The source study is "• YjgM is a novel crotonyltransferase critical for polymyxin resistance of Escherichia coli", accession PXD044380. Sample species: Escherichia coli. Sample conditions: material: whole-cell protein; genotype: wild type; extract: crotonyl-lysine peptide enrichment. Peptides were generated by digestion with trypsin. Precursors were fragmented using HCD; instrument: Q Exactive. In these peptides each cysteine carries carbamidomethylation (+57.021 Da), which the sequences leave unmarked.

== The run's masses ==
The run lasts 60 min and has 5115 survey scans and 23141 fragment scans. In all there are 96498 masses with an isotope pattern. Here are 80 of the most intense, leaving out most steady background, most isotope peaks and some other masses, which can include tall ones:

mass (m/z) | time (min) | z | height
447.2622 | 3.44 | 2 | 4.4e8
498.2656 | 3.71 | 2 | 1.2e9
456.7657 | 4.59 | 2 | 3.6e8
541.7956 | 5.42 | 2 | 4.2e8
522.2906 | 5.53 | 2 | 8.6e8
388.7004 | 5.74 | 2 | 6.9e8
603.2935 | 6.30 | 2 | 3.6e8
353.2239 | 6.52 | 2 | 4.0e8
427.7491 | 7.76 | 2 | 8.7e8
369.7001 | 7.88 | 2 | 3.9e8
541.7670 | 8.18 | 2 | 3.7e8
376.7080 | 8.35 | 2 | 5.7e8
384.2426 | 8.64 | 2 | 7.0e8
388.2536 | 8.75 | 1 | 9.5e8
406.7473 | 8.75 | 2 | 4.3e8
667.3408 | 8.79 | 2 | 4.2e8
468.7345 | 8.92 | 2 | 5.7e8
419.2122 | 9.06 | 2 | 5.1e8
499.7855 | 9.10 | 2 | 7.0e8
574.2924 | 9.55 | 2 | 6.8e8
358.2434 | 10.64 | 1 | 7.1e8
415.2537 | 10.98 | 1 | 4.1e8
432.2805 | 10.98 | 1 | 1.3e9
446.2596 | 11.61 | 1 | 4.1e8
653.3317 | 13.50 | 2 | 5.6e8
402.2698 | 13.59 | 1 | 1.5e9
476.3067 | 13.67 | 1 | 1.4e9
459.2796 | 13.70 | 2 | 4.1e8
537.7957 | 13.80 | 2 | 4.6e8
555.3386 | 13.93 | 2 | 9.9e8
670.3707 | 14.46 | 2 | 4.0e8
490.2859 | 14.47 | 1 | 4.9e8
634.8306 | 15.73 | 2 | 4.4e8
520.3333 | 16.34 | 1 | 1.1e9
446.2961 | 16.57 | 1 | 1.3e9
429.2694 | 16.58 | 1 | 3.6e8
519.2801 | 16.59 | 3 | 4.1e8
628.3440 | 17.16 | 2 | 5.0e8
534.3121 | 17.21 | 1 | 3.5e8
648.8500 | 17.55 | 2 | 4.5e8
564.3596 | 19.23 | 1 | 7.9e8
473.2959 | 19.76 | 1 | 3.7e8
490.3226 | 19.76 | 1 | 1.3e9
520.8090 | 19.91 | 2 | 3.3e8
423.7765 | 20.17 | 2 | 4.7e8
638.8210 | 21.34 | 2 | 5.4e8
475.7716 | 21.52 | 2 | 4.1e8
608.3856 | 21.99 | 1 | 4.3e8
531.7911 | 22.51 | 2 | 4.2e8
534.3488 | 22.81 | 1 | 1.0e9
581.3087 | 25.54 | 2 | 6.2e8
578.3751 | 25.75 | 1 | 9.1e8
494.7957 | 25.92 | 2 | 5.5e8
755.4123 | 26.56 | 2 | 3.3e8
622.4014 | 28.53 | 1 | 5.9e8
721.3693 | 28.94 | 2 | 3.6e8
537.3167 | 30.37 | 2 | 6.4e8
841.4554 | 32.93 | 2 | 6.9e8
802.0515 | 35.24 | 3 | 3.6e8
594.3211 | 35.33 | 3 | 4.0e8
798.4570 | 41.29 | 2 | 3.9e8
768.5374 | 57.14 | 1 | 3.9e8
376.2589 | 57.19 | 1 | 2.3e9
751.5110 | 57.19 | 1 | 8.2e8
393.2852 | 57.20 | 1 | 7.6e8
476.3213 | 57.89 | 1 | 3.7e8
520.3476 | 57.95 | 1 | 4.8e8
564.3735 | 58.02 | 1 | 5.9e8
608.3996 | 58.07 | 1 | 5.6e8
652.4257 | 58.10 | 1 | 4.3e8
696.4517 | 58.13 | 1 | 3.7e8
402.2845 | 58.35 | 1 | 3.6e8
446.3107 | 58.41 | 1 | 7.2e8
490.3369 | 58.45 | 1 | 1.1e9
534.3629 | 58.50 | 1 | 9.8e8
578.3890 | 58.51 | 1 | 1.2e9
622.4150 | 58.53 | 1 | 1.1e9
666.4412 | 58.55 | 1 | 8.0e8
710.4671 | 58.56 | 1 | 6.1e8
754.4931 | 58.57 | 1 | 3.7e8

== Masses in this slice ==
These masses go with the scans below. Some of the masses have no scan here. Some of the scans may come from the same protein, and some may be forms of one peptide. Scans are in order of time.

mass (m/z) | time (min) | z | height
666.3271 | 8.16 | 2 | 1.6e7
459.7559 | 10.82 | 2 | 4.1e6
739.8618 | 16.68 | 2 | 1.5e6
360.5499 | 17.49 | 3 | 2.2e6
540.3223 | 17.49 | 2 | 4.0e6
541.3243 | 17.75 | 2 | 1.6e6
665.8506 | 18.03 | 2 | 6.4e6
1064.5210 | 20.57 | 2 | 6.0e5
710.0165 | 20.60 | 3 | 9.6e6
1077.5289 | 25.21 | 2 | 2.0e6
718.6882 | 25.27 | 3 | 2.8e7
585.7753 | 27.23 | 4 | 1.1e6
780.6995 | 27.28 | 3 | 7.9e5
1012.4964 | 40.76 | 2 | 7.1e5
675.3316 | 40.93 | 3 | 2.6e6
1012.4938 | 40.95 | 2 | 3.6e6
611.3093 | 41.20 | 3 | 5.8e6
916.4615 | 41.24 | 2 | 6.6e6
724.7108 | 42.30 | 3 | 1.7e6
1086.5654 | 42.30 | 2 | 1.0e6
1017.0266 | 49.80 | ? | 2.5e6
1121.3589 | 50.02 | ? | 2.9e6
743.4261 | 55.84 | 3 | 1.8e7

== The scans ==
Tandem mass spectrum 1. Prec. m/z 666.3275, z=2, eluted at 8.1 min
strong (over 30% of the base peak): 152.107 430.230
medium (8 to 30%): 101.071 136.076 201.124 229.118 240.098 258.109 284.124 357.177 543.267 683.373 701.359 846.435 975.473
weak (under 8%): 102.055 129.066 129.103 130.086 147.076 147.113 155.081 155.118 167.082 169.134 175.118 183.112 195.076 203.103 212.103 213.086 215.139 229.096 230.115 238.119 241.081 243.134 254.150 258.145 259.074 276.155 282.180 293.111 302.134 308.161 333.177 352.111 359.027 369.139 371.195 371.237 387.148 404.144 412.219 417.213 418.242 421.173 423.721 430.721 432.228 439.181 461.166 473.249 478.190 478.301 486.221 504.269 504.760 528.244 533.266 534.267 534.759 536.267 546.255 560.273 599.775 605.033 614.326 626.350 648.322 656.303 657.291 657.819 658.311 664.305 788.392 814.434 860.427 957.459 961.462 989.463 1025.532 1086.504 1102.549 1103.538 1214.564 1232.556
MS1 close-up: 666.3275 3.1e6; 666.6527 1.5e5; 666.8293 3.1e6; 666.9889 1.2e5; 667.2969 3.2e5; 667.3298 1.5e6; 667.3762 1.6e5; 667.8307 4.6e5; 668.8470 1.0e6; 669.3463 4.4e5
Fragment matches: y1 147.113 | y2 276.155 | y3 333.177 | y4 430.230 | y5 626.350 | y6 683.373 | y7 846.435 | y7²⁺ 423.721 | y8 975.473 | y9 1103.538 | b2 229.118 | b3 357.177 | b4 486.221 | y1-H2O 129.103 | y1-NH3 130.086 | y2-H2O 258.145 | y4-H2O 412.219 | y8-H2O 957.459 | y9-NH3 1086.504 | y9-H2O²⁺ 543.267 | y10-H2O 1214.564 | a2 201.124 | prec-NH3²⁺ 657.819 | internal PG 155.081 | internal EQ-CO 230.115 | internal EQ-H2O 240.098 | internal GK(cr) 254.150 | internal EQ 258.109 | internal PGE 284.124 | internal EY 293.111 | internal EQE-H2O 369.139 | internal EQE 387.148 | internal YGK(cr) 417.213 | internal QEY 421.173 | internal QEYG 478.190 | internal EYGK(cr) 546.255 | imm(Q) 101.071 | imm(E) 102.055 | imm(Y) 136.076
Best match: VEQEYGK(cr)PGEK, secure
From: Isoleucine--tRNA ligase (ileS, P00956)

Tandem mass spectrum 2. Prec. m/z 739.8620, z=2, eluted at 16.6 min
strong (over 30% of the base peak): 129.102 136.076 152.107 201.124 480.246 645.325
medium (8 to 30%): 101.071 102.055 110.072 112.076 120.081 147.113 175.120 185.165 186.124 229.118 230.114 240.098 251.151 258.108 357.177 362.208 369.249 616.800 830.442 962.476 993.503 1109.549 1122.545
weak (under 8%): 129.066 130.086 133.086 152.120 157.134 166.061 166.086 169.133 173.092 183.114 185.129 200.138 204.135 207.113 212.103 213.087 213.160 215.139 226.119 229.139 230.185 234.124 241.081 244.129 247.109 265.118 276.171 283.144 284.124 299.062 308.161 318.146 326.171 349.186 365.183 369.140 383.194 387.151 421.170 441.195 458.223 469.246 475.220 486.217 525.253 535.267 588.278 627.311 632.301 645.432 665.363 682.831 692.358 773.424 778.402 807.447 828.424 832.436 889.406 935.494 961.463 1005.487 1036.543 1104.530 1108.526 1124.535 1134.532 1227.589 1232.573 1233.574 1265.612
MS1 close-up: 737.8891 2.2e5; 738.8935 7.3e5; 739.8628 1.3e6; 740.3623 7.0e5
Against scan 1, the neutral mass is about 147.07 Da heavier. Recurring here: that scan's b2, b3 and b4. Shifted by that mass: scan 1's y5 to 773.424 (y6 here), y6 to 830.442 (y7 here), y7 to 993.503 (y8 here), y8 to 1122.545 (y9 here).
Fragment matches: y1 166.086 | y2 362.208 | y5 645.325 | y6 773.424 | y7 830.442 | y8 993.503 | y9 1122.545 | b2 229.118 | b3 357.177 | b4 486.217 | y5-H2O 627.311 | y9-H2O 1104.530 | y10-NH3 1233.574 | y10-H2O²⁺ 616.800 | a2 201.124 | a4 458.223 | internal PGE 284.124 | internal YGK 349.186 | internal GEK(cr)-H2O 365.183 | internal EQE-H2O 369.140 | internal GEK(cr) 383.194 | internal EQE 387.151 | internal QEY 421.170 | internal PGEK(cr) 480.246 | imm(Q) 101.071 | imm(E) 102.055 | imm(F) 120.081 | imm(Y) 136.076
Best match: VEQEYGKPGEK(cr)F, probable
From: Isoleucine--tRNA ligase (ileS, P00956)

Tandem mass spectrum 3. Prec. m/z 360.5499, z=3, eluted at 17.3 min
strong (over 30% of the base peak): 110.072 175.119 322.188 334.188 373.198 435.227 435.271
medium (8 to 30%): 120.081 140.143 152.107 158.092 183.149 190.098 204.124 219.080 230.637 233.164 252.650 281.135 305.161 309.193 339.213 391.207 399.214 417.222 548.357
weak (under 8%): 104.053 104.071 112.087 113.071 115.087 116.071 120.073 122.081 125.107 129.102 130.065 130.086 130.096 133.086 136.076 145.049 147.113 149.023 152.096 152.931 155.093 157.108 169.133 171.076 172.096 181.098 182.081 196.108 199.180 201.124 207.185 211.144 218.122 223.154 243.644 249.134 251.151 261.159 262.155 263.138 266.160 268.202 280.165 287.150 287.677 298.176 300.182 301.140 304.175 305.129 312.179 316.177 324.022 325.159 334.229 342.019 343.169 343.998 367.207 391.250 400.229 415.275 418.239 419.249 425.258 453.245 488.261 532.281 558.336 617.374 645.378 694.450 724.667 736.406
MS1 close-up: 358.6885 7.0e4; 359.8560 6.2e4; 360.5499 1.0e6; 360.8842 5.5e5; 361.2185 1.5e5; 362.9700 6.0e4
Fragment matches: y1 175.119 | y2 322.188 | y3 435.271 | y4 548.357 | b2 334.188 | b3²⁺ 218.122 | b4 532.281 | b5 645.378 | y1-H2O 157.108 | y1-NH3 158.092 | y2-H2O 304.175 | y2-NH3 305.161 | b2-H2O 316.177 | b3-H2O 417.222 | a5 617.374 | internal PI-CO 183.149 | internal PI 211.144 | internal IF-CO 233.164 | internal IF 261.159 | internal K(cr)T-H2O 280.165 | internal K(cr)T 298.176 | imm(H) 110.072 | imm(R-NH3) 112.087 | imm(F) 120.081
Best match: HK(cr)TPIIFR, secure
From: Isoleucine--tRNA ligase (ileS, P00956)

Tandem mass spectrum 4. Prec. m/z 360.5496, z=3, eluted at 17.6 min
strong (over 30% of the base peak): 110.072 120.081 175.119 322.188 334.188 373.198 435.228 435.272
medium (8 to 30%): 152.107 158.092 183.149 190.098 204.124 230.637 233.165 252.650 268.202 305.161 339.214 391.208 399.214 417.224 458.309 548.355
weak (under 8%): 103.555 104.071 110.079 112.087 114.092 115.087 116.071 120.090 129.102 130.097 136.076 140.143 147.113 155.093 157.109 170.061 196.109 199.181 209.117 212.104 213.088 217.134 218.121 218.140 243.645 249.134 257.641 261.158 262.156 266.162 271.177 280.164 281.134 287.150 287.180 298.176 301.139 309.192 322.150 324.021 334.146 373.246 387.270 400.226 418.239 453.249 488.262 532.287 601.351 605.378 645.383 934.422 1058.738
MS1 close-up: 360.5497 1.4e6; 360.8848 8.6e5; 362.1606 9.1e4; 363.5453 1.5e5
The same precursor as scan 3 and at about the same time. The peaks in common include that scan's b2, b3²⁺, b4, y1, y2, y3 and y4.
Fragment matches: y1 175.119 | y2 322.188 | y3 435.272 | y3²⁺ 218.140 | y4 548.355 | b2 334.188 | b3²⁺ 218.121 | b4 532.287 | y1-H2O 157.109 | y1-NH3 158.092 | y2-NH3 305.161 | b3-H2O 417.224 | b3-H2O²⁺ 209.117 | b4-H2O²⁺ 257.641 | internal IF-CO 233.165 | internal IF 261.158 | internal K(cr)T-H2O 280.164 | internal K(cr)T 298.176 | imm(H) 110.072 | imm(R-NH3) 112.087 | imm(F) 120.081
Best match: HK(cr)TPIIFR, secure
From: Isoleucine--tRNA ligase (ileS, P00956)

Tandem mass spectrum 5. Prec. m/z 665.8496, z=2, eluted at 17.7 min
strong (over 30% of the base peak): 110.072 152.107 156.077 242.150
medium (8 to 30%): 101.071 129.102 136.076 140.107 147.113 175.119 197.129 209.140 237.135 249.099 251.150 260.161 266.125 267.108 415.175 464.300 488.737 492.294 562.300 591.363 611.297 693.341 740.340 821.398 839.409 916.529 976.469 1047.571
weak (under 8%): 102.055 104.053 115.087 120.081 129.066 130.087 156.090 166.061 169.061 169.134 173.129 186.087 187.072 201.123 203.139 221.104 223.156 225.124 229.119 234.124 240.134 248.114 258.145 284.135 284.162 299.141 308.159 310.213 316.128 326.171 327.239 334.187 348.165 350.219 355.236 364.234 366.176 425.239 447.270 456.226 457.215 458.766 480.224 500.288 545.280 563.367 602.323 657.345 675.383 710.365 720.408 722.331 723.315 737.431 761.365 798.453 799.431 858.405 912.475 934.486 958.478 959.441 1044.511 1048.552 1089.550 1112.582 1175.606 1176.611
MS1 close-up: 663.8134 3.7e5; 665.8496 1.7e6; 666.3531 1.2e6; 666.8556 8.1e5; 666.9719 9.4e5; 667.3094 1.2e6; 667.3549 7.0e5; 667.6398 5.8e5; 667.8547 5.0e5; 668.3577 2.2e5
Fragment matches: y1 156.077 | y2 284.135 | y3 415.175 | y4 611.297 | y5 740.340 | y6 839.409 | y7 976.469 | y7²⁺ 488.737 | y8 1089.550 | y8²⁺ 545.280 | b2 129.066 | b3 242.150 | b4 355.236 | b5 492.294 | b6 591.363 | b7 720.408 | b8 916.529 | b8²⁺ 458.766 | b9 1047.571 | y2-H2O 266.125 | y2-NH3 267.108 | y5-H2O 722.331 | y5-NH3 723.315 | y6-H2O 821.398 | y7-NH3 959.441 | y7-NH3²⁺ 480.224 | a2 101.071 | a4 327.239 | a5 464.300 | a6 563.367 | internal VE-CO 201.123 | internal HV-CO 209.140 | internal LH-CO 223.156 | internal VE 229.119 | internal HV 237.135 | internal LH 251.150 | internal EK(cr)-H2O 308.159 | internal EK(cr) 326.171 | internal HVE-H2O 348.165 | internal LHV 350.219 | internal LLH 364.234 | internal HVE 366.176 | internal VEK(cr) 425.239 | internal K(cr)MQ 456.226 | internal EK(cr)M 457.215 | internal HVEK(cr) 562.300 | imm(E) 102.055 | imm(M) 104.053 | imm(H) 110.072
Best match: GALLHVEK(cr)MQH, probable
From: Isoleucine--tRNA ligase (ileS, P00956)

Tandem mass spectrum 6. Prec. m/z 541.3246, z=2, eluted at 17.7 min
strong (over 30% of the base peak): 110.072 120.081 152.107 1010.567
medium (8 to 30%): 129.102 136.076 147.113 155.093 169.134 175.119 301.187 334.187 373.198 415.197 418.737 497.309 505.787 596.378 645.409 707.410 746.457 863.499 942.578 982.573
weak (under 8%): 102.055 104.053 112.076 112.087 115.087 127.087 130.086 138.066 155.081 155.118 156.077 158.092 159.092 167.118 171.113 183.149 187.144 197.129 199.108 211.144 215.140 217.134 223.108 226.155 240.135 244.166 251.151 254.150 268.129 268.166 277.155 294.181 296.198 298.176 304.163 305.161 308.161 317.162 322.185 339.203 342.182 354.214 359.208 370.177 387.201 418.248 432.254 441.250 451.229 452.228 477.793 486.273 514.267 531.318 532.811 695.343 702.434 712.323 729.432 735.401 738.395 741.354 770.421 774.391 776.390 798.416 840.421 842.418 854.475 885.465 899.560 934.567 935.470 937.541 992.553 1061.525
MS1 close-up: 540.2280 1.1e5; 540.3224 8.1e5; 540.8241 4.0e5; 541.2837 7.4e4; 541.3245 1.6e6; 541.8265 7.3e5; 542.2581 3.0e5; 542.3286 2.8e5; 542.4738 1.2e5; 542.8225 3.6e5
Fragment matches: y1 175.119 | y2 322.185 | y5 645.409 | y6 746.457 | y7 942.578 | b2 334.187 | y1-NH3 158.092 | y2-NH3 305.161 | y3-NH3 418.248 | y6-NH3 729.432 | b2-NH3 317.162 | prec-H2O²⁺ 531.318 | imm(H) 110.072 | imm(R-NH3) 112.087 | imm(F) 120.081
Best match: HK(cr)TPIIFR selected as M+2, probable
From: Isoleucine--tRNA ligase (ileS, P00956)

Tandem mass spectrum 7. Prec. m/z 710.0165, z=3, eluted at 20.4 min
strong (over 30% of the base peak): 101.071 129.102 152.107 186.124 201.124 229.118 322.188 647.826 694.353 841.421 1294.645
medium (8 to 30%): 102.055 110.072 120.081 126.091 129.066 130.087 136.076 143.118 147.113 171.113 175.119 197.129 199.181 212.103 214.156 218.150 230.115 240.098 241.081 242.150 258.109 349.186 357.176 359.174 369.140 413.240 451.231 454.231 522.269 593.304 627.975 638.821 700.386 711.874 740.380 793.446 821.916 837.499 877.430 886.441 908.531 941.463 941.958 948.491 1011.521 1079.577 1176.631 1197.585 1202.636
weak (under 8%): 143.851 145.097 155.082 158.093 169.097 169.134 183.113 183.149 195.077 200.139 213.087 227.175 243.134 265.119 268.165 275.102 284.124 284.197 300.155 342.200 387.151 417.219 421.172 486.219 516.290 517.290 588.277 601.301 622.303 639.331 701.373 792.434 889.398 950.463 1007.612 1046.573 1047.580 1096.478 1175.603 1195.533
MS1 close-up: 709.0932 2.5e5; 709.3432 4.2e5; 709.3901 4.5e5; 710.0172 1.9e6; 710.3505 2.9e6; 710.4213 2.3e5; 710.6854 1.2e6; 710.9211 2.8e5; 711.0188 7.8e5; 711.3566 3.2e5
Against scan 2, this peptide measures about 649.32 Da heavier. Shared peaks include scan 2's b2, b3 and b4. Shifted by that mass: scan 2's y2 to 1011.521 (y8 here), y5 to 1294.645 (y11 here).
Fragment matches: y1 175.119 | y2 322.188 | y3 451.231 | y4 522.269 | y5 593.304 | y6 694.353 | y7 841.421 | y8 1011.521 | y10 1197.585 | y11 1294.645 | y11²⁺ 647.826 | y12²⁺ 711.874 | y13²⁺ 740.380 | y14²⁺ 821.916 | y15²⁺ 886.441 | y16²⁺ 950.463 | b2 229.118 | b3 357.176 | b4 486.219 | y1-NH3 158.093 | y11-H2O²⁺ 638.821 | y15-H2O²⁺ 877.430 | y16-H2O²⁺ 941.463 | y16-NH3²⁺ 941.958 | a2 201.124 | internal PG 155.082 | internal GK 186.124 | internal EQ-CO 230.115 | internal EQ-H2O 240.098 | internal EQ 258.109 | internal PGE 284.124 | internal EK(ac) 300.155 | internal YGK 349.186 | internal EQE-H2O 369.140 | internal EQE 387.151 | internal QEY 421.172 | internal PGEK(ac) 454.231 | internal PGEK(ac)F 601.301 | imm(Q) 101.071 | imm(E) 102.055 | imm(F) 120.081 | imm(K(ac)-NH3) 126.091 | imm(Y) 136.076 | imm(K(ac)) 143.118
Best match: VEQEYGKPGEK(ac)FTAAEFR, probable
From: Isoleucine--tRNA ligase (ileS, P00956)

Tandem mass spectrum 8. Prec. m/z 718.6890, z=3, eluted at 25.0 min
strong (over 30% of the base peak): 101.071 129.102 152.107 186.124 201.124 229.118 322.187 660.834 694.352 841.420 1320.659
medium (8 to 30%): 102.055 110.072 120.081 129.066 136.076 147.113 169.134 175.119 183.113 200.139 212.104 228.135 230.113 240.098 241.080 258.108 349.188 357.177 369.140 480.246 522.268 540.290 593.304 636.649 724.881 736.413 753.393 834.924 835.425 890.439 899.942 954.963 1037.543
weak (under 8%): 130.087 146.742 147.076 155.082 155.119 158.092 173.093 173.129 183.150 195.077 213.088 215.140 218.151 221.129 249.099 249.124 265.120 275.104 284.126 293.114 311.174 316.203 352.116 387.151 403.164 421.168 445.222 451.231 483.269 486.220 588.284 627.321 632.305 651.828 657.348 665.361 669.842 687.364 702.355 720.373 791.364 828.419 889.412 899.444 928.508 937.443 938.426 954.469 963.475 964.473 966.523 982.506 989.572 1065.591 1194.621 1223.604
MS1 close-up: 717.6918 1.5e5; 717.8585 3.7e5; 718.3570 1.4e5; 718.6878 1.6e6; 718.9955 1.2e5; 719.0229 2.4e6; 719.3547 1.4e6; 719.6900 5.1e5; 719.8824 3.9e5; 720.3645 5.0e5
Relative to scan 2, the neutral mass is about 675.34 Da heavier. Recurring here: scan 2's b2, b3 and b4. Shifted by that mass: that scan's y1 to 841.420 (y7 here), y2 to 1037.543 (y8 here), y5 to 1320.659 (y11 here).
Fragment matches: y1 175.119 | y2 322.187 | y3 451.231 | y4 522.268 | y5 593.304 | y6 694.352 | y7 841.420 | y8 1037.543 | y10 1223.604 | y11 1320.659 | y11²⁺ 660.834 | y12²⁺ 724.881 | y13²⁺ 753.393 | y14²⁺ 834.924 | y15²⁺ 899.444 | y16²⁺ 963.475 | b2 229.118 | b3 357.177 | b4 486.220 | y1-NH3 158.092 | y11-H2O²⁺ 651.828 | y15-H2O²⁺ 890.439 | y16-H2O²⁺ 954.469 | y16-NH3²⁺ 954.963 | a2 201.124 | internal PG 155.082 | internal TA 173.093 | internal GK 186.124 | internal FT-CO 221.129 | internal EQ-CO 230.113 | internal EQ-H2O 240.098 | internal FT 249.124 | internal EQ 258.108 | internal EY-CO 265.120 | internal EY-H2O 275.104 | internal PGE 284.126 | internal EY 293.114 | internal YGK 349.188 | internal EQE-H2O 369.140 | internal EQE 387.151 | internal PGEK(cr) 480.246 | imm(Q) 101.071 | imm(E) 102.055 | imm(F) 120.081 | imm(Y) 136.076 | y14²⁺ M+1 835.425 | y15²⁺ M+1 899.942
Best match: VEQEYGKPGEK(cr)FTAAEFR, secure
From: Isoleucine--tRNA ligase (ileS, P00956)

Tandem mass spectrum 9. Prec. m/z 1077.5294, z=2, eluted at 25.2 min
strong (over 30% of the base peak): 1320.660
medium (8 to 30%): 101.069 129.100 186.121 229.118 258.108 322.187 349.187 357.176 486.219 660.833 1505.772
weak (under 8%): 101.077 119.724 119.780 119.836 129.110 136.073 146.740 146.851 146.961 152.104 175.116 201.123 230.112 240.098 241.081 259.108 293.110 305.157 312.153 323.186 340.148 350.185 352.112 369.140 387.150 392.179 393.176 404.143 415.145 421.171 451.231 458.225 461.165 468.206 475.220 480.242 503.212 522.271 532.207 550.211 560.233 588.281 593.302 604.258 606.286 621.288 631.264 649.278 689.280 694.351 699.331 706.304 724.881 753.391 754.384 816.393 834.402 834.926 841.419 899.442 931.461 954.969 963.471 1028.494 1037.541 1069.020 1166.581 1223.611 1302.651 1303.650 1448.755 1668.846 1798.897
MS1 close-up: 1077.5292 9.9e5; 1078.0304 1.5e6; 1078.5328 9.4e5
The same neutral mass as scan 8, at another charge and at about the same time. The peaks in common include that scan's y10, y11, y11²⁺, y12²⁺, y13²⁺, y14²⁺, y15²⁺ and y16²⁺.
Fragment matches: y1 175.116 | y2 322.187 | y3 451.231 | y4 522.271 | y5 593.302 | y6 694.351 | y7 841.419 | y8 1037.541 | y9 1166.581 | y10 1223.611 | y11 1320.660 | y11²⁺ 660.833 | y12 1448.755 | y12²⁺ 724.881 | y13 1505.772 | y13²⁺ 753.391 | y14 1668.846 | y14²⁺ 834.926 | y15²⁺ 899.442 | y16²⁺ 963.471 | b2 229.118 | b3 357.176 | b4 486.219 | b5 649.278 | b6 706.304 | b7 834.402 | b8 931.461 | y2-NH3 305.157 | y11-H2O 1302.651 | y16-NH3²⁺ 954.969 | b3-NH3 340.148 | b4-H2O 468.206 | b6-NH3 689.280 | b7-H2O 816.393 | a2 201.123 | a4 458.225 | a5 621.288 | prec-NH3²⁺ 1069.020 | internal EQ-CO 230.112 | internal EQ-H2O 240.098 | internal EQ 258.108 | internal YGK 349.187 | internal EQE-H2O 369.140 | internal EQE 387.150 | internal QEY 421.171 | internal PGEK(cr) 480.242 | internal EQEY 550.211 | imm(Y) 136.073
Best match: VEQEYGKPGEK(cr)FTAAEFR, secure
From: Isoleucine--tRNA ligase (ileS, P00956)

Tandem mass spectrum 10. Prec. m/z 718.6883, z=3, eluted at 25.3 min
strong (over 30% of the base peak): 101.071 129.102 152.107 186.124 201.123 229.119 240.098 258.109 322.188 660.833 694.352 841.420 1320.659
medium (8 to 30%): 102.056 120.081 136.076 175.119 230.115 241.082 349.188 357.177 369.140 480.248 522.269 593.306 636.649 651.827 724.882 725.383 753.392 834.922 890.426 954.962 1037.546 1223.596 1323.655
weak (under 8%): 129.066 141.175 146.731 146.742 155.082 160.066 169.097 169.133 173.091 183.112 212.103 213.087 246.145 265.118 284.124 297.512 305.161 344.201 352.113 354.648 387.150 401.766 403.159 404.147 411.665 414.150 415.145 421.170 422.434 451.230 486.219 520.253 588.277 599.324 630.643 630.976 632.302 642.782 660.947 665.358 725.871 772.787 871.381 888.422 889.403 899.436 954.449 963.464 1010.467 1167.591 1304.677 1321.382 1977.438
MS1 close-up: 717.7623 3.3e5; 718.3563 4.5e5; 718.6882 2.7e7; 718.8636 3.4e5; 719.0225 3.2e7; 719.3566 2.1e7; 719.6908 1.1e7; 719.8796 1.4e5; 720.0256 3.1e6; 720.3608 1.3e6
The same neutral mass as scan 9, at another charge and at about the same time. The peaks in common include scan 9's y8, y10, y11, y11²⁺, y12²⁺, y13²⁺, y14²⁺ and y15²⁺.
Fragment matches: y1 175.119 | y2 322.188 | y3 451.230 | y4 522.269 | y5 593.306 | y6 694.352 | y7 841.420 | y8 1037.546 | y10 1223.596 | y11 1320.659 | y11²⁺ 660.833 | y12²⁺ 724.882 | y13²⁺ 753.392 | y14²⁺ 834.922 | y15²⁺ 899.436 | b2 229.119 | b3 357.177 | b4 486.219 | y2-NH3 305.161 | y11-H2O²⁺ 651.827 | y16-NH3²⁺ 954.962 | a2 201.123 | internal PG 155.082 | internal TA 173.091 | internal GK 186.124 | internal EQ-CO 230.115 | internal EQ-H2O 240.098 | internal EQ 258.109 | internal PGE 284.124 | internal YGK 349.188 | internal EQE-H2O 369.140 | internal EQE 387.150 | internal QEY-H2O 403.159 | internal QEY 421.170 | internal PGEK(cr) 480.248 | imm(Q) 101.071 | imm(E) 102.056 | imm(F) 120.081 | imm(Y) 136.076 | y12²⁺ M+1 725.383
Best match: VEQEYGKPGEK(cr)FTAAEFR, secure
From: Isoleucine--tRNA ligase (ileS, P00956)

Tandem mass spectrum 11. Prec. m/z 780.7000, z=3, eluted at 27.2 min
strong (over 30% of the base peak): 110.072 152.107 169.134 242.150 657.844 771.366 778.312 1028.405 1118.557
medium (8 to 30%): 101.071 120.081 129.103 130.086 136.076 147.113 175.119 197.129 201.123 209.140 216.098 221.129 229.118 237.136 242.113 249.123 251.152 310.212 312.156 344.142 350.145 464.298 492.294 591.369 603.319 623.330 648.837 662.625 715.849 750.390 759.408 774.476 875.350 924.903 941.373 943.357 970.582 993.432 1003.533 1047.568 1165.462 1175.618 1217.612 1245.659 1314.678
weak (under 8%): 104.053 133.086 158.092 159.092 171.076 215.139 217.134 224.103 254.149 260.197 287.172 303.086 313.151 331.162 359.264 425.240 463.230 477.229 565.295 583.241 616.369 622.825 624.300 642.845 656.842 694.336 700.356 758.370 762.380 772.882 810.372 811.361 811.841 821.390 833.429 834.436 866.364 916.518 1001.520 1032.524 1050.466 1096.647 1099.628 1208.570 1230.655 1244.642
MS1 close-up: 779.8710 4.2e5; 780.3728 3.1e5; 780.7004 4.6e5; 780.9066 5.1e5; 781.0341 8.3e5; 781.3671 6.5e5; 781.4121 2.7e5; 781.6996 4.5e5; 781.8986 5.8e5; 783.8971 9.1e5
Against scan 5, the neutral mass is about 1009.39 Da heavier. Shared peaks include scan 5's b3, b5, b6, b8 and b9. Shifted by that mass, divided by the ion's charge: scan 5's y1 to 1165.462 (y8 here), y7²⁺ to 993.432 (y14²⁺ here).
Fragment matches: y1 175.119 | y5 778.312 | y6 941.373 | y7 1028.405 | y8 1165.462 | y8²⁺ 583.241 | y13²⁺ 924.903 | y14²⁺ 993.432 | b3 242.150 | b5 492.294 | b6 591.369 | b8 916.518 | b9 1047.568 | b10 1175.618 | b11²⁺ 656.842 | b12²⁺ 700.356 | y1-NH3 158.092 | y12-H2O²⁺ 866.364 | b13-H2O²⁺ 772.882 | a2 101.071 | a5 464.298 | internal VEK(cr) 425.240 | imm(M) 104.053 | imm(H) 110.072 | imm(Y) 136.076 | imm(W) 159.092
Best match: GALLHVEK(cr)MQHSYPCCWR, secure
From: Isoleucine--tRNA ligase (ileS, P00956)

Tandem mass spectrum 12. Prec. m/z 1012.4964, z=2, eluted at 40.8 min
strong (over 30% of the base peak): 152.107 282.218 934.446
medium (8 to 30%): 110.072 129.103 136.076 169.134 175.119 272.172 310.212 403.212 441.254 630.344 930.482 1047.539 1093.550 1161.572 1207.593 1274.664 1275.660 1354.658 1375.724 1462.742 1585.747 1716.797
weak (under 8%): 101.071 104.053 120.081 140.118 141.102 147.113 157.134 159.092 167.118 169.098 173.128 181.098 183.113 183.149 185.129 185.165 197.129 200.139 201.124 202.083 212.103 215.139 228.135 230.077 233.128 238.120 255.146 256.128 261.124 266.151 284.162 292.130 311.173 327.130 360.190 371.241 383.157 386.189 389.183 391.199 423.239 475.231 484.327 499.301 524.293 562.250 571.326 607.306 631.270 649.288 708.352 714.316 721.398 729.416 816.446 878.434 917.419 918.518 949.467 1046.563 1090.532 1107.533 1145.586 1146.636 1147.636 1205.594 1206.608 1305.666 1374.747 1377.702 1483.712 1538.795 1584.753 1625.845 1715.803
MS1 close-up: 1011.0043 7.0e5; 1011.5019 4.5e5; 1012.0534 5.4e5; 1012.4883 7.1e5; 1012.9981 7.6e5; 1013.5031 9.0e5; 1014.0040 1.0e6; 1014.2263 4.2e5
Fragment matches: y1 175.119 | y3 403.212 | y5 607.306 | y6 708.352 | y8 934.446 | y9 1047.539 | y10 1161.572 | y11 1274.664 | y12 1375.724 | y13 1462.742 | b4 562.250 | b5 649.288 | b9 1090.532 | y3-NH3 386.189 | y8-NH3 917.419 | b5-H2O 631.270 | imm(M) 104.053 | imm(F) 120.081 | imm(Y) 136.076 | y11 M+1 1275.660
Best match: SDYK(cr)STLNLPETGFPMR, probable
From: Isoleucine--tRNA ligase (ileS, P00956)

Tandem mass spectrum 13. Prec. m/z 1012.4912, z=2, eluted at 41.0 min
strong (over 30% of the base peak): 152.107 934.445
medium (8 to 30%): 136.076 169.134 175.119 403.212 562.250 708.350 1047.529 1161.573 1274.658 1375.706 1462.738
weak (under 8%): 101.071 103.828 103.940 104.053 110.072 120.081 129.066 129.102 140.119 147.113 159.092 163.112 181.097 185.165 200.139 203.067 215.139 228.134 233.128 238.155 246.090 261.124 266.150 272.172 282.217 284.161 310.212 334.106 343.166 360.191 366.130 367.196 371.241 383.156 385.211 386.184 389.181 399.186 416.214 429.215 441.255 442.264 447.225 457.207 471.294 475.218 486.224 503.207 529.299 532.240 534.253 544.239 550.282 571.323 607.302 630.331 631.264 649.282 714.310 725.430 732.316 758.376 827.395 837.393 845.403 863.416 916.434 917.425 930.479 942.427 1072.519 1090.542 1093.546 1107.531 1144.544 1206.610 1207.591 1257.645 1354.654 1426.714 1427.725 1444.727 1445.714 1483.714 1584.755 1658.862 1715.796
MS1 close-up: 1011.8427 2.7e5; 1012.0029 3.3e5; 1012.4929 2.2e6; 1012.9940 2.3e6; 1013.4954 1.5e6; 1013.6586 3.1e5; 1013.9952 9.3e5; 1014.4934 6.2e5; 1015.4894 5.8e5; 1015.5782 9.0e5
The same precursor as scan 12 and at about the same time. The peaks in common include scan 12's y5, y6, y8, y9, y10, y11, y12 and y13.
Fragment matches: y1 175.119 | y3 403.212 | y4 550.282 | y5 607.302 | y6 708.350 | y7 837.393 | y8 934.445 | y9 1047.529 | y10 1161.573 | y11 1274.658 | y12 1375.706 | y13 1462.738 | y14 1658.862 | b2 203.067 | b3 366.130 | b4 562.250 | b5 649.282 | b7 863.416 | b9 1090.542 | y3-NH3 386.184 | y8-H2O 916.434 | y8-NH3 917.425 | y10-NH3 1144.544 | y13-H2O 1444.727 | y13-NH3 1445.714 | b4-H2O 544.239 | b6-H2O 732.316 | b7-H2O 845.403 | a4 534.253 | internal LN-CO 200.139 | internal TL 215.139 | internal LN 228.134 | internal K(cr)S-H2O 266.150 | internal K(cr)S 284.161 | internal YK(cr) 360.191 | internal K(cr)ST-H2O 367.196 | internal K(cr)ST 385.211 | internal STLN 416.214 | internal YK(cr)S-H2O 429.215 | internal TLNL 442.264 | internal YK(cr)S 447.225 | internal DYK(cr) 475.218 | internal PETGF 532.240 | imm(M) 104.053 | imm(F) 120.081 | imm(Y) 136.076
Best match: SDYK(cr)STLNLPETGFPMR, secure
From: Isoleucine--tRNA ligase (ileS, P00956)

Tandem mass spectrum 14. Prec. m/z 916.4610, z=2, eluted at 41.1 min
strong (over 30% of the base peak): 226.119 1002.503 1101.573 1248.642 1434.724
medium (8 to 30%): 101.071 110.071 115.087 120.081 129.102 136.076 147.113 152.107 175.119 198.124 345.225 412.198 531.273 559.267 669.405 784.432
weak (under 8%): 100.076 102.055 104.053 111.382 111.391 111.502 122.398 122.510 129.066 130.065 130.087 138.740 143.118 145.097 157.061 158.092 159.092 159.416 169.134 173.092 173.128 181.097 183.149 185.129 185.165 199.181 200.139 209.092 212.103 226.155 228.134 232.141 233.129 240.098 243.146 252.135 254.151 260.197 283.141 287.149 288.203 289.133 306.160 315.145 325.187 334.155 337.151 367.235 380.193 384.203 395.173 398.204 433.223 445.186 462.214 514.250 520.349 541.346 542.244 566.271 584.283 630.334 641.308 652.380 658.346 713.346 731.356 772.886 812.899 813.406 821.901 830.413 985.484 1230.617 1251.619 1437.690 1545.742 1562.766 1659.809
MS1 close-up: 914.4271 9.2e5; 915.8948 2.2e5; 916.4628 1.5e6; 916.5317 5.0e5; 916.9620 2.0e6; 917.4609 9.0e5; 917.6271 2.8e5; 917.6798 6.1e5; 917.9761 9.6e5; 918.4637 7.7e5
Fragment matches: y1 175.119 | y2 288.203 | y3 345.225 | y4 541.346 | y5 669.405 | y6 784.432 | y8 1002.503 | y9 1101.573 | y10 1248.642 | y11 1434.724 | y12 1562.766 | b2 173.092 | b4 398.204 | b5 584.283 | b6 731.356 | b7 830.413 | y1-NH3 158.092 | y5-NH3 652.380 | y8-NH3 985.484 | y12-NH3 1545.742 | y12-H2O²⁺ 772.886 | y13-NH3²⁺ 821.901 | b3-H2O 252.135 | b4-H2O 380.193 | b5-H2O 566.271 | b6-H2O 713.346 | a2 145.097 | internal PQ-CO 198.124 | internal PQ 226.119 | internal K(cr)G-CO 226.155 | internal K(cr)G 254.151 | internal QW-CO 287.149 | internal WF-CO 306.160 | internal QW 315.145 | internal QK(cr) 325.187 | internal WF 334.155 | internal K(cr)GL 367.235 | internal PQW 412.198 | internal WFV 433.223 | internal QWF 462.214 | internal PQWF 559.267 | imm(Q) 101.071 | imm(M) 104.053 | imm(F) 120.081 | imm(W) 159.092
Best match: ATPQWFVSMDQK(cr)GLR, secure
From: Isoleucine--tRNA ligase (ileS, P00956)

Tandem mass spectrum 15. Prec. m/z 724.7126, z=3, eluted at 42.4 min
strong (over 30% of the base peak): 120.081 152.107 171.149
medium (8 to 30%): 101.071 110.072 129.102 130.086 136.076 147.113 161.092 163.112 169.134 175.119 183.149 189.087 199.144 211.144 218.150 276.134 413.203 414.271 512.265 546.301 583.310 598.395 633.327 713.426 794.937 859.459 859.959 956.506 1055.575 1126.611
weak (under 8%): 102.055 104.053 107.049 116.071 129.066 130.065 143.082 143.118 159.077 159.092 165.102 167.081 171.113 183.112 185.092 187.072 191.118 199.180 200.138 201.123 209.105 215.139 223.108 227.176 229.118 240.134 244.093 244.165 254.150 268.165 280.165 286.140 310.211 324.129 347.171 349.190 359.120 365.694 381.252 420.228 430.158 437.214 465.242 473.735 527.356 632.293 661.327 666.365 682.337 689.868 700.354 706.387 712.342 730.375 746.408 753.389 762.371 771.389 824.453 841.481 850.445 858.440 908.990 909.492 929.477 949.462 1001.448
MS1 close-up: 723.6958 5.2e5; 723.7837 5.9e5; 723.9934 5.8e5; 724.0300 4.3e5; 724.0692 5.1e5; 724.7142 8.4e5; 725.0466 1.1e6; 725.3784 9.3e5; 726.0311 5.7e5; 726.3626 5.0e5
Fragment matches: y1 147.113 | y2 218.150 | y3 414.271 | y4 527.356 | y5 598.395 | y6 713.426 | y7 841.481 | y8 956.506 | y9 1055.575 | y10 1126.611 | b2 189.087 | b3 286.140 | b7 700.354 | b8 771.389 | y1-H2O 129.102 | y1-NH3 130.086 | y2-H2O 200.138 | y2-NH3 201.123 | y7-NH3 824.453 | b7-H2O 682.337 | a2 161.092 | internal AFQ 347.171 | internal DQD 359.120 | internal ALK(cr) 381.252 | internal PSID 413.203 | internal DQDA 430.158 | internal PSIDVA 583.310 | imm(Q) 101.071 | imm(F) 120.081
Best match: TSPSIDVAFQAVDQDALK(cr)AK, secure
From: Isoleucine--tRNA ligase (ileS, P00956)

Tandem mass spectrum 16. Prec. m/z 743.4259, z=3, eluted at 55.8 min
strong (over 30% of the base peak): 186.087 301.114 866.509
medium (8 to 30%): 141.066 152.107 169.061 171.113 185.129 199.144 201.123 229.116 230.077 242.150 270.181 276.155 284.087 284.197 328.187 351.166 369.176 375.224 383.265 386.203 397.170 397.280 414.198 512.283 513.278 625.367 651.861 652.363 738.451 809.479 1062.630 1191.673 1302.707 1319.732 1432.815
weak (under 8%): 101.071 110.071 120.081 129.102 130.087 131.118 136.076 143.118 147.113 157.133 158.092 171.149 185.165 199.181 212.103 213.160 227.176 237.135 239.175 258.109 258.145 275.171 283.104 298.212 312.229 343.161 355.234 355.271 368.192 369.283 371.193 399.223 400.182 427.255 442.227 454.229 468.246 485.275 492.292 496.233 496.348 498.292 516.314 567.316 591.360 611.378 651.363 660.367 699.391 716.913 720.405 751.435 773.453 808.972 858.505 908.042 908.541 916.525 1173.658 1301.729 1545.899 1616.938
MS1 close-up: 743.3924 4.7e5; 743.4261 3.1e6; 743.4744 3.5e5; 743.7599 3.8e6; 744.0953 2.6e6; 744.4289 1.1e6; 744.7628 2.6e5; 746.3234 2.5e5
Fragment matches: y1 147.113 | y2 276.155 | y3 375.224 | y4 512.283 | y5 625.367 | y6 738.451 | y8 866.509 | y9 1062.630 | y10 1191.673 | y11 1319.732 | y11²⁺ 660.367 | y12 1432.815 | y12²⁺ 716.913 | y13 1545.899 | y13²⁺ 773.453 | y14 1616.938 | y14²⁺ 808.972 | y15²⁺ 858.505 | y16²⁺ 908.042 | b2 186.087 | b3 301.114 | b4 414.198 | y1-H2O 129.102 | y1-NH3 130.087 | y2-H2O 258.145 | y10-H2O 1173.658 | y11-H2O 1301.729 | y11-NH3 1302.707 | y11-H2O²⁺ 651.363 | y11-NH3²⁺ 651.861 | b2-NH3 169.061 | b3-H2O 283.104 | b3-NH3 284.087 | b4-NH3 397.170 | a2 158.092 | a4 386.203 | internal VA-CO 143.118 | internal AL-CO 157.133 | internal VA 171.113 | internal VV-CO 171.149 | internal AL 185.129 | internal IV-CO 185.165 | internal VV 199.144 | internal LL-CO 199.181 | internal DI-CO 201.123 | internal IV 213.160 | internal LL 227.176 | internal DI 229.116 | internal ND 230.077 | internal HV 237.135 | internal LQ 242.150 | internal QE 258.109 | internal VVA 270.181 | internal VAL 284.197 | internal ALL 298.212 | internal IVV 312.229 | internal DIV 328.187 | internal NDI 343.161 | internal LLQ 355.234 | internal LQE 371.193 | internal IVVA 383.265 | internal VALL 397.280 | internal DIVV 427.255 | internal NDIV 442.227 | internal QEK(cr) 454.229 | internal LQEK(cr) 567.316 | imm(Q) 101.071 | imm(H) 110.071 | y11-NH3²⁺ M+1 652.363 | y14²⁺ M+1 809.479 | y16²⁺ M+1 908.541
Best match: ANDIVVALLQEK(cr)GALLHVEK, secure
From: Isoleucine--tRNA ligase (ileS, P00956)

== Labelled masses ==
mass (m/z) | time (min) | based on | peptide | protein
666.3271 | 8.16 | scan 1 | VEQEYGK(cr)PGEK | ileS
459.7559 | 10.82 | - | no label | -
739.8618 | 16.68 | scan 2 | VEQEYGKPGEK(cr)F | ileS
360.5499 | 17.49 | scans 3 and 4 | HK(cr)TPIIFR | ileS
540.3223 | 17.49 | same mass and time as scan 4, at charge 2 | HK(cr)TPIIFR | ileS
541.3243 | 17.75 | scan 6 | HK(cr)TPIIFR selected as M+2 | ileS
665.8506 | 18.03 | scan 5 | GALLHVEK(cr)MQH | ileS
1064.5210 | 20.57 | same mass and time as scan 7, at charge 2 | VEQEYGKPGEK(ac)FTAAEFR | ileS
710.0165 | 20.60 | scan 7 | VEQEYGKPGEK(ac)FTAAEFR | ileS
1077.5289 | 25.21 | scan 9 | VEQEYGKPGEK(cr)FTAAEFR | ileS
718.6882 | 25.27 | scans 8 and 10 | VEQEYGKPGEK(cr)FTAAEFR | ileS
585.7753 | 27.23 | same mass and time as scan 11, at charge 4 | GALLHVEK(cr)MQHSYPCCWR | ileS
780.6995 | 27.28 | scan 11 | GALLHVEK(cr)MQHSYPCCWR | ileS
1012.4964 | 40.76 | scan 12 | SDYK(cr)STLNLPETGFPMR | ileS
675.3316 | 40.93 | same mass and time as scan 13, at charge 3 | SDYK(cr)STLNLPETGFPMR | ileS
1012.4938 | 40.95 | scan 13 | SDYK(cr)STLNLPETGFPMR | ileS
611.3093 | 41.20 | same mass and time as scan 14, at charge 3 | ATPQWFVSMDQK(cr)GLR | ileS
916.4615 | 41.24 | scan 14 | ATPQWFVSMDQK(cr)GLR | ileS
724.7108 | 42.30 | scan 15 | TSPSIDVAFQAVDQDALK(cr)AK | ileS
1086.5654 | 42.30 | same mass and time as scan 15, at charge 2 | TSPSIDVAFQAVDQDALK(cr)AK | ileS
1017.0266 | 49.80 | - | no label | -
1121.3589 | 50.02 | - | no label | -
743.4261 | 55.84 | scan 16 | ANDIVVALLQEK(cr)GALLHVEK | ileS

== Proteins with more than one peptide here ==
- Scans 1, 2, 3, 4, 5, 6, 7, 8, 9, 10, 11, 12, 13, 14, 15 and 16: 10 peptides of Isoleucine--tRNA ligase (ileS, P00956). These scans cover residues 2-18, 106-123, 206-225 and 379-431 of its 938 residues.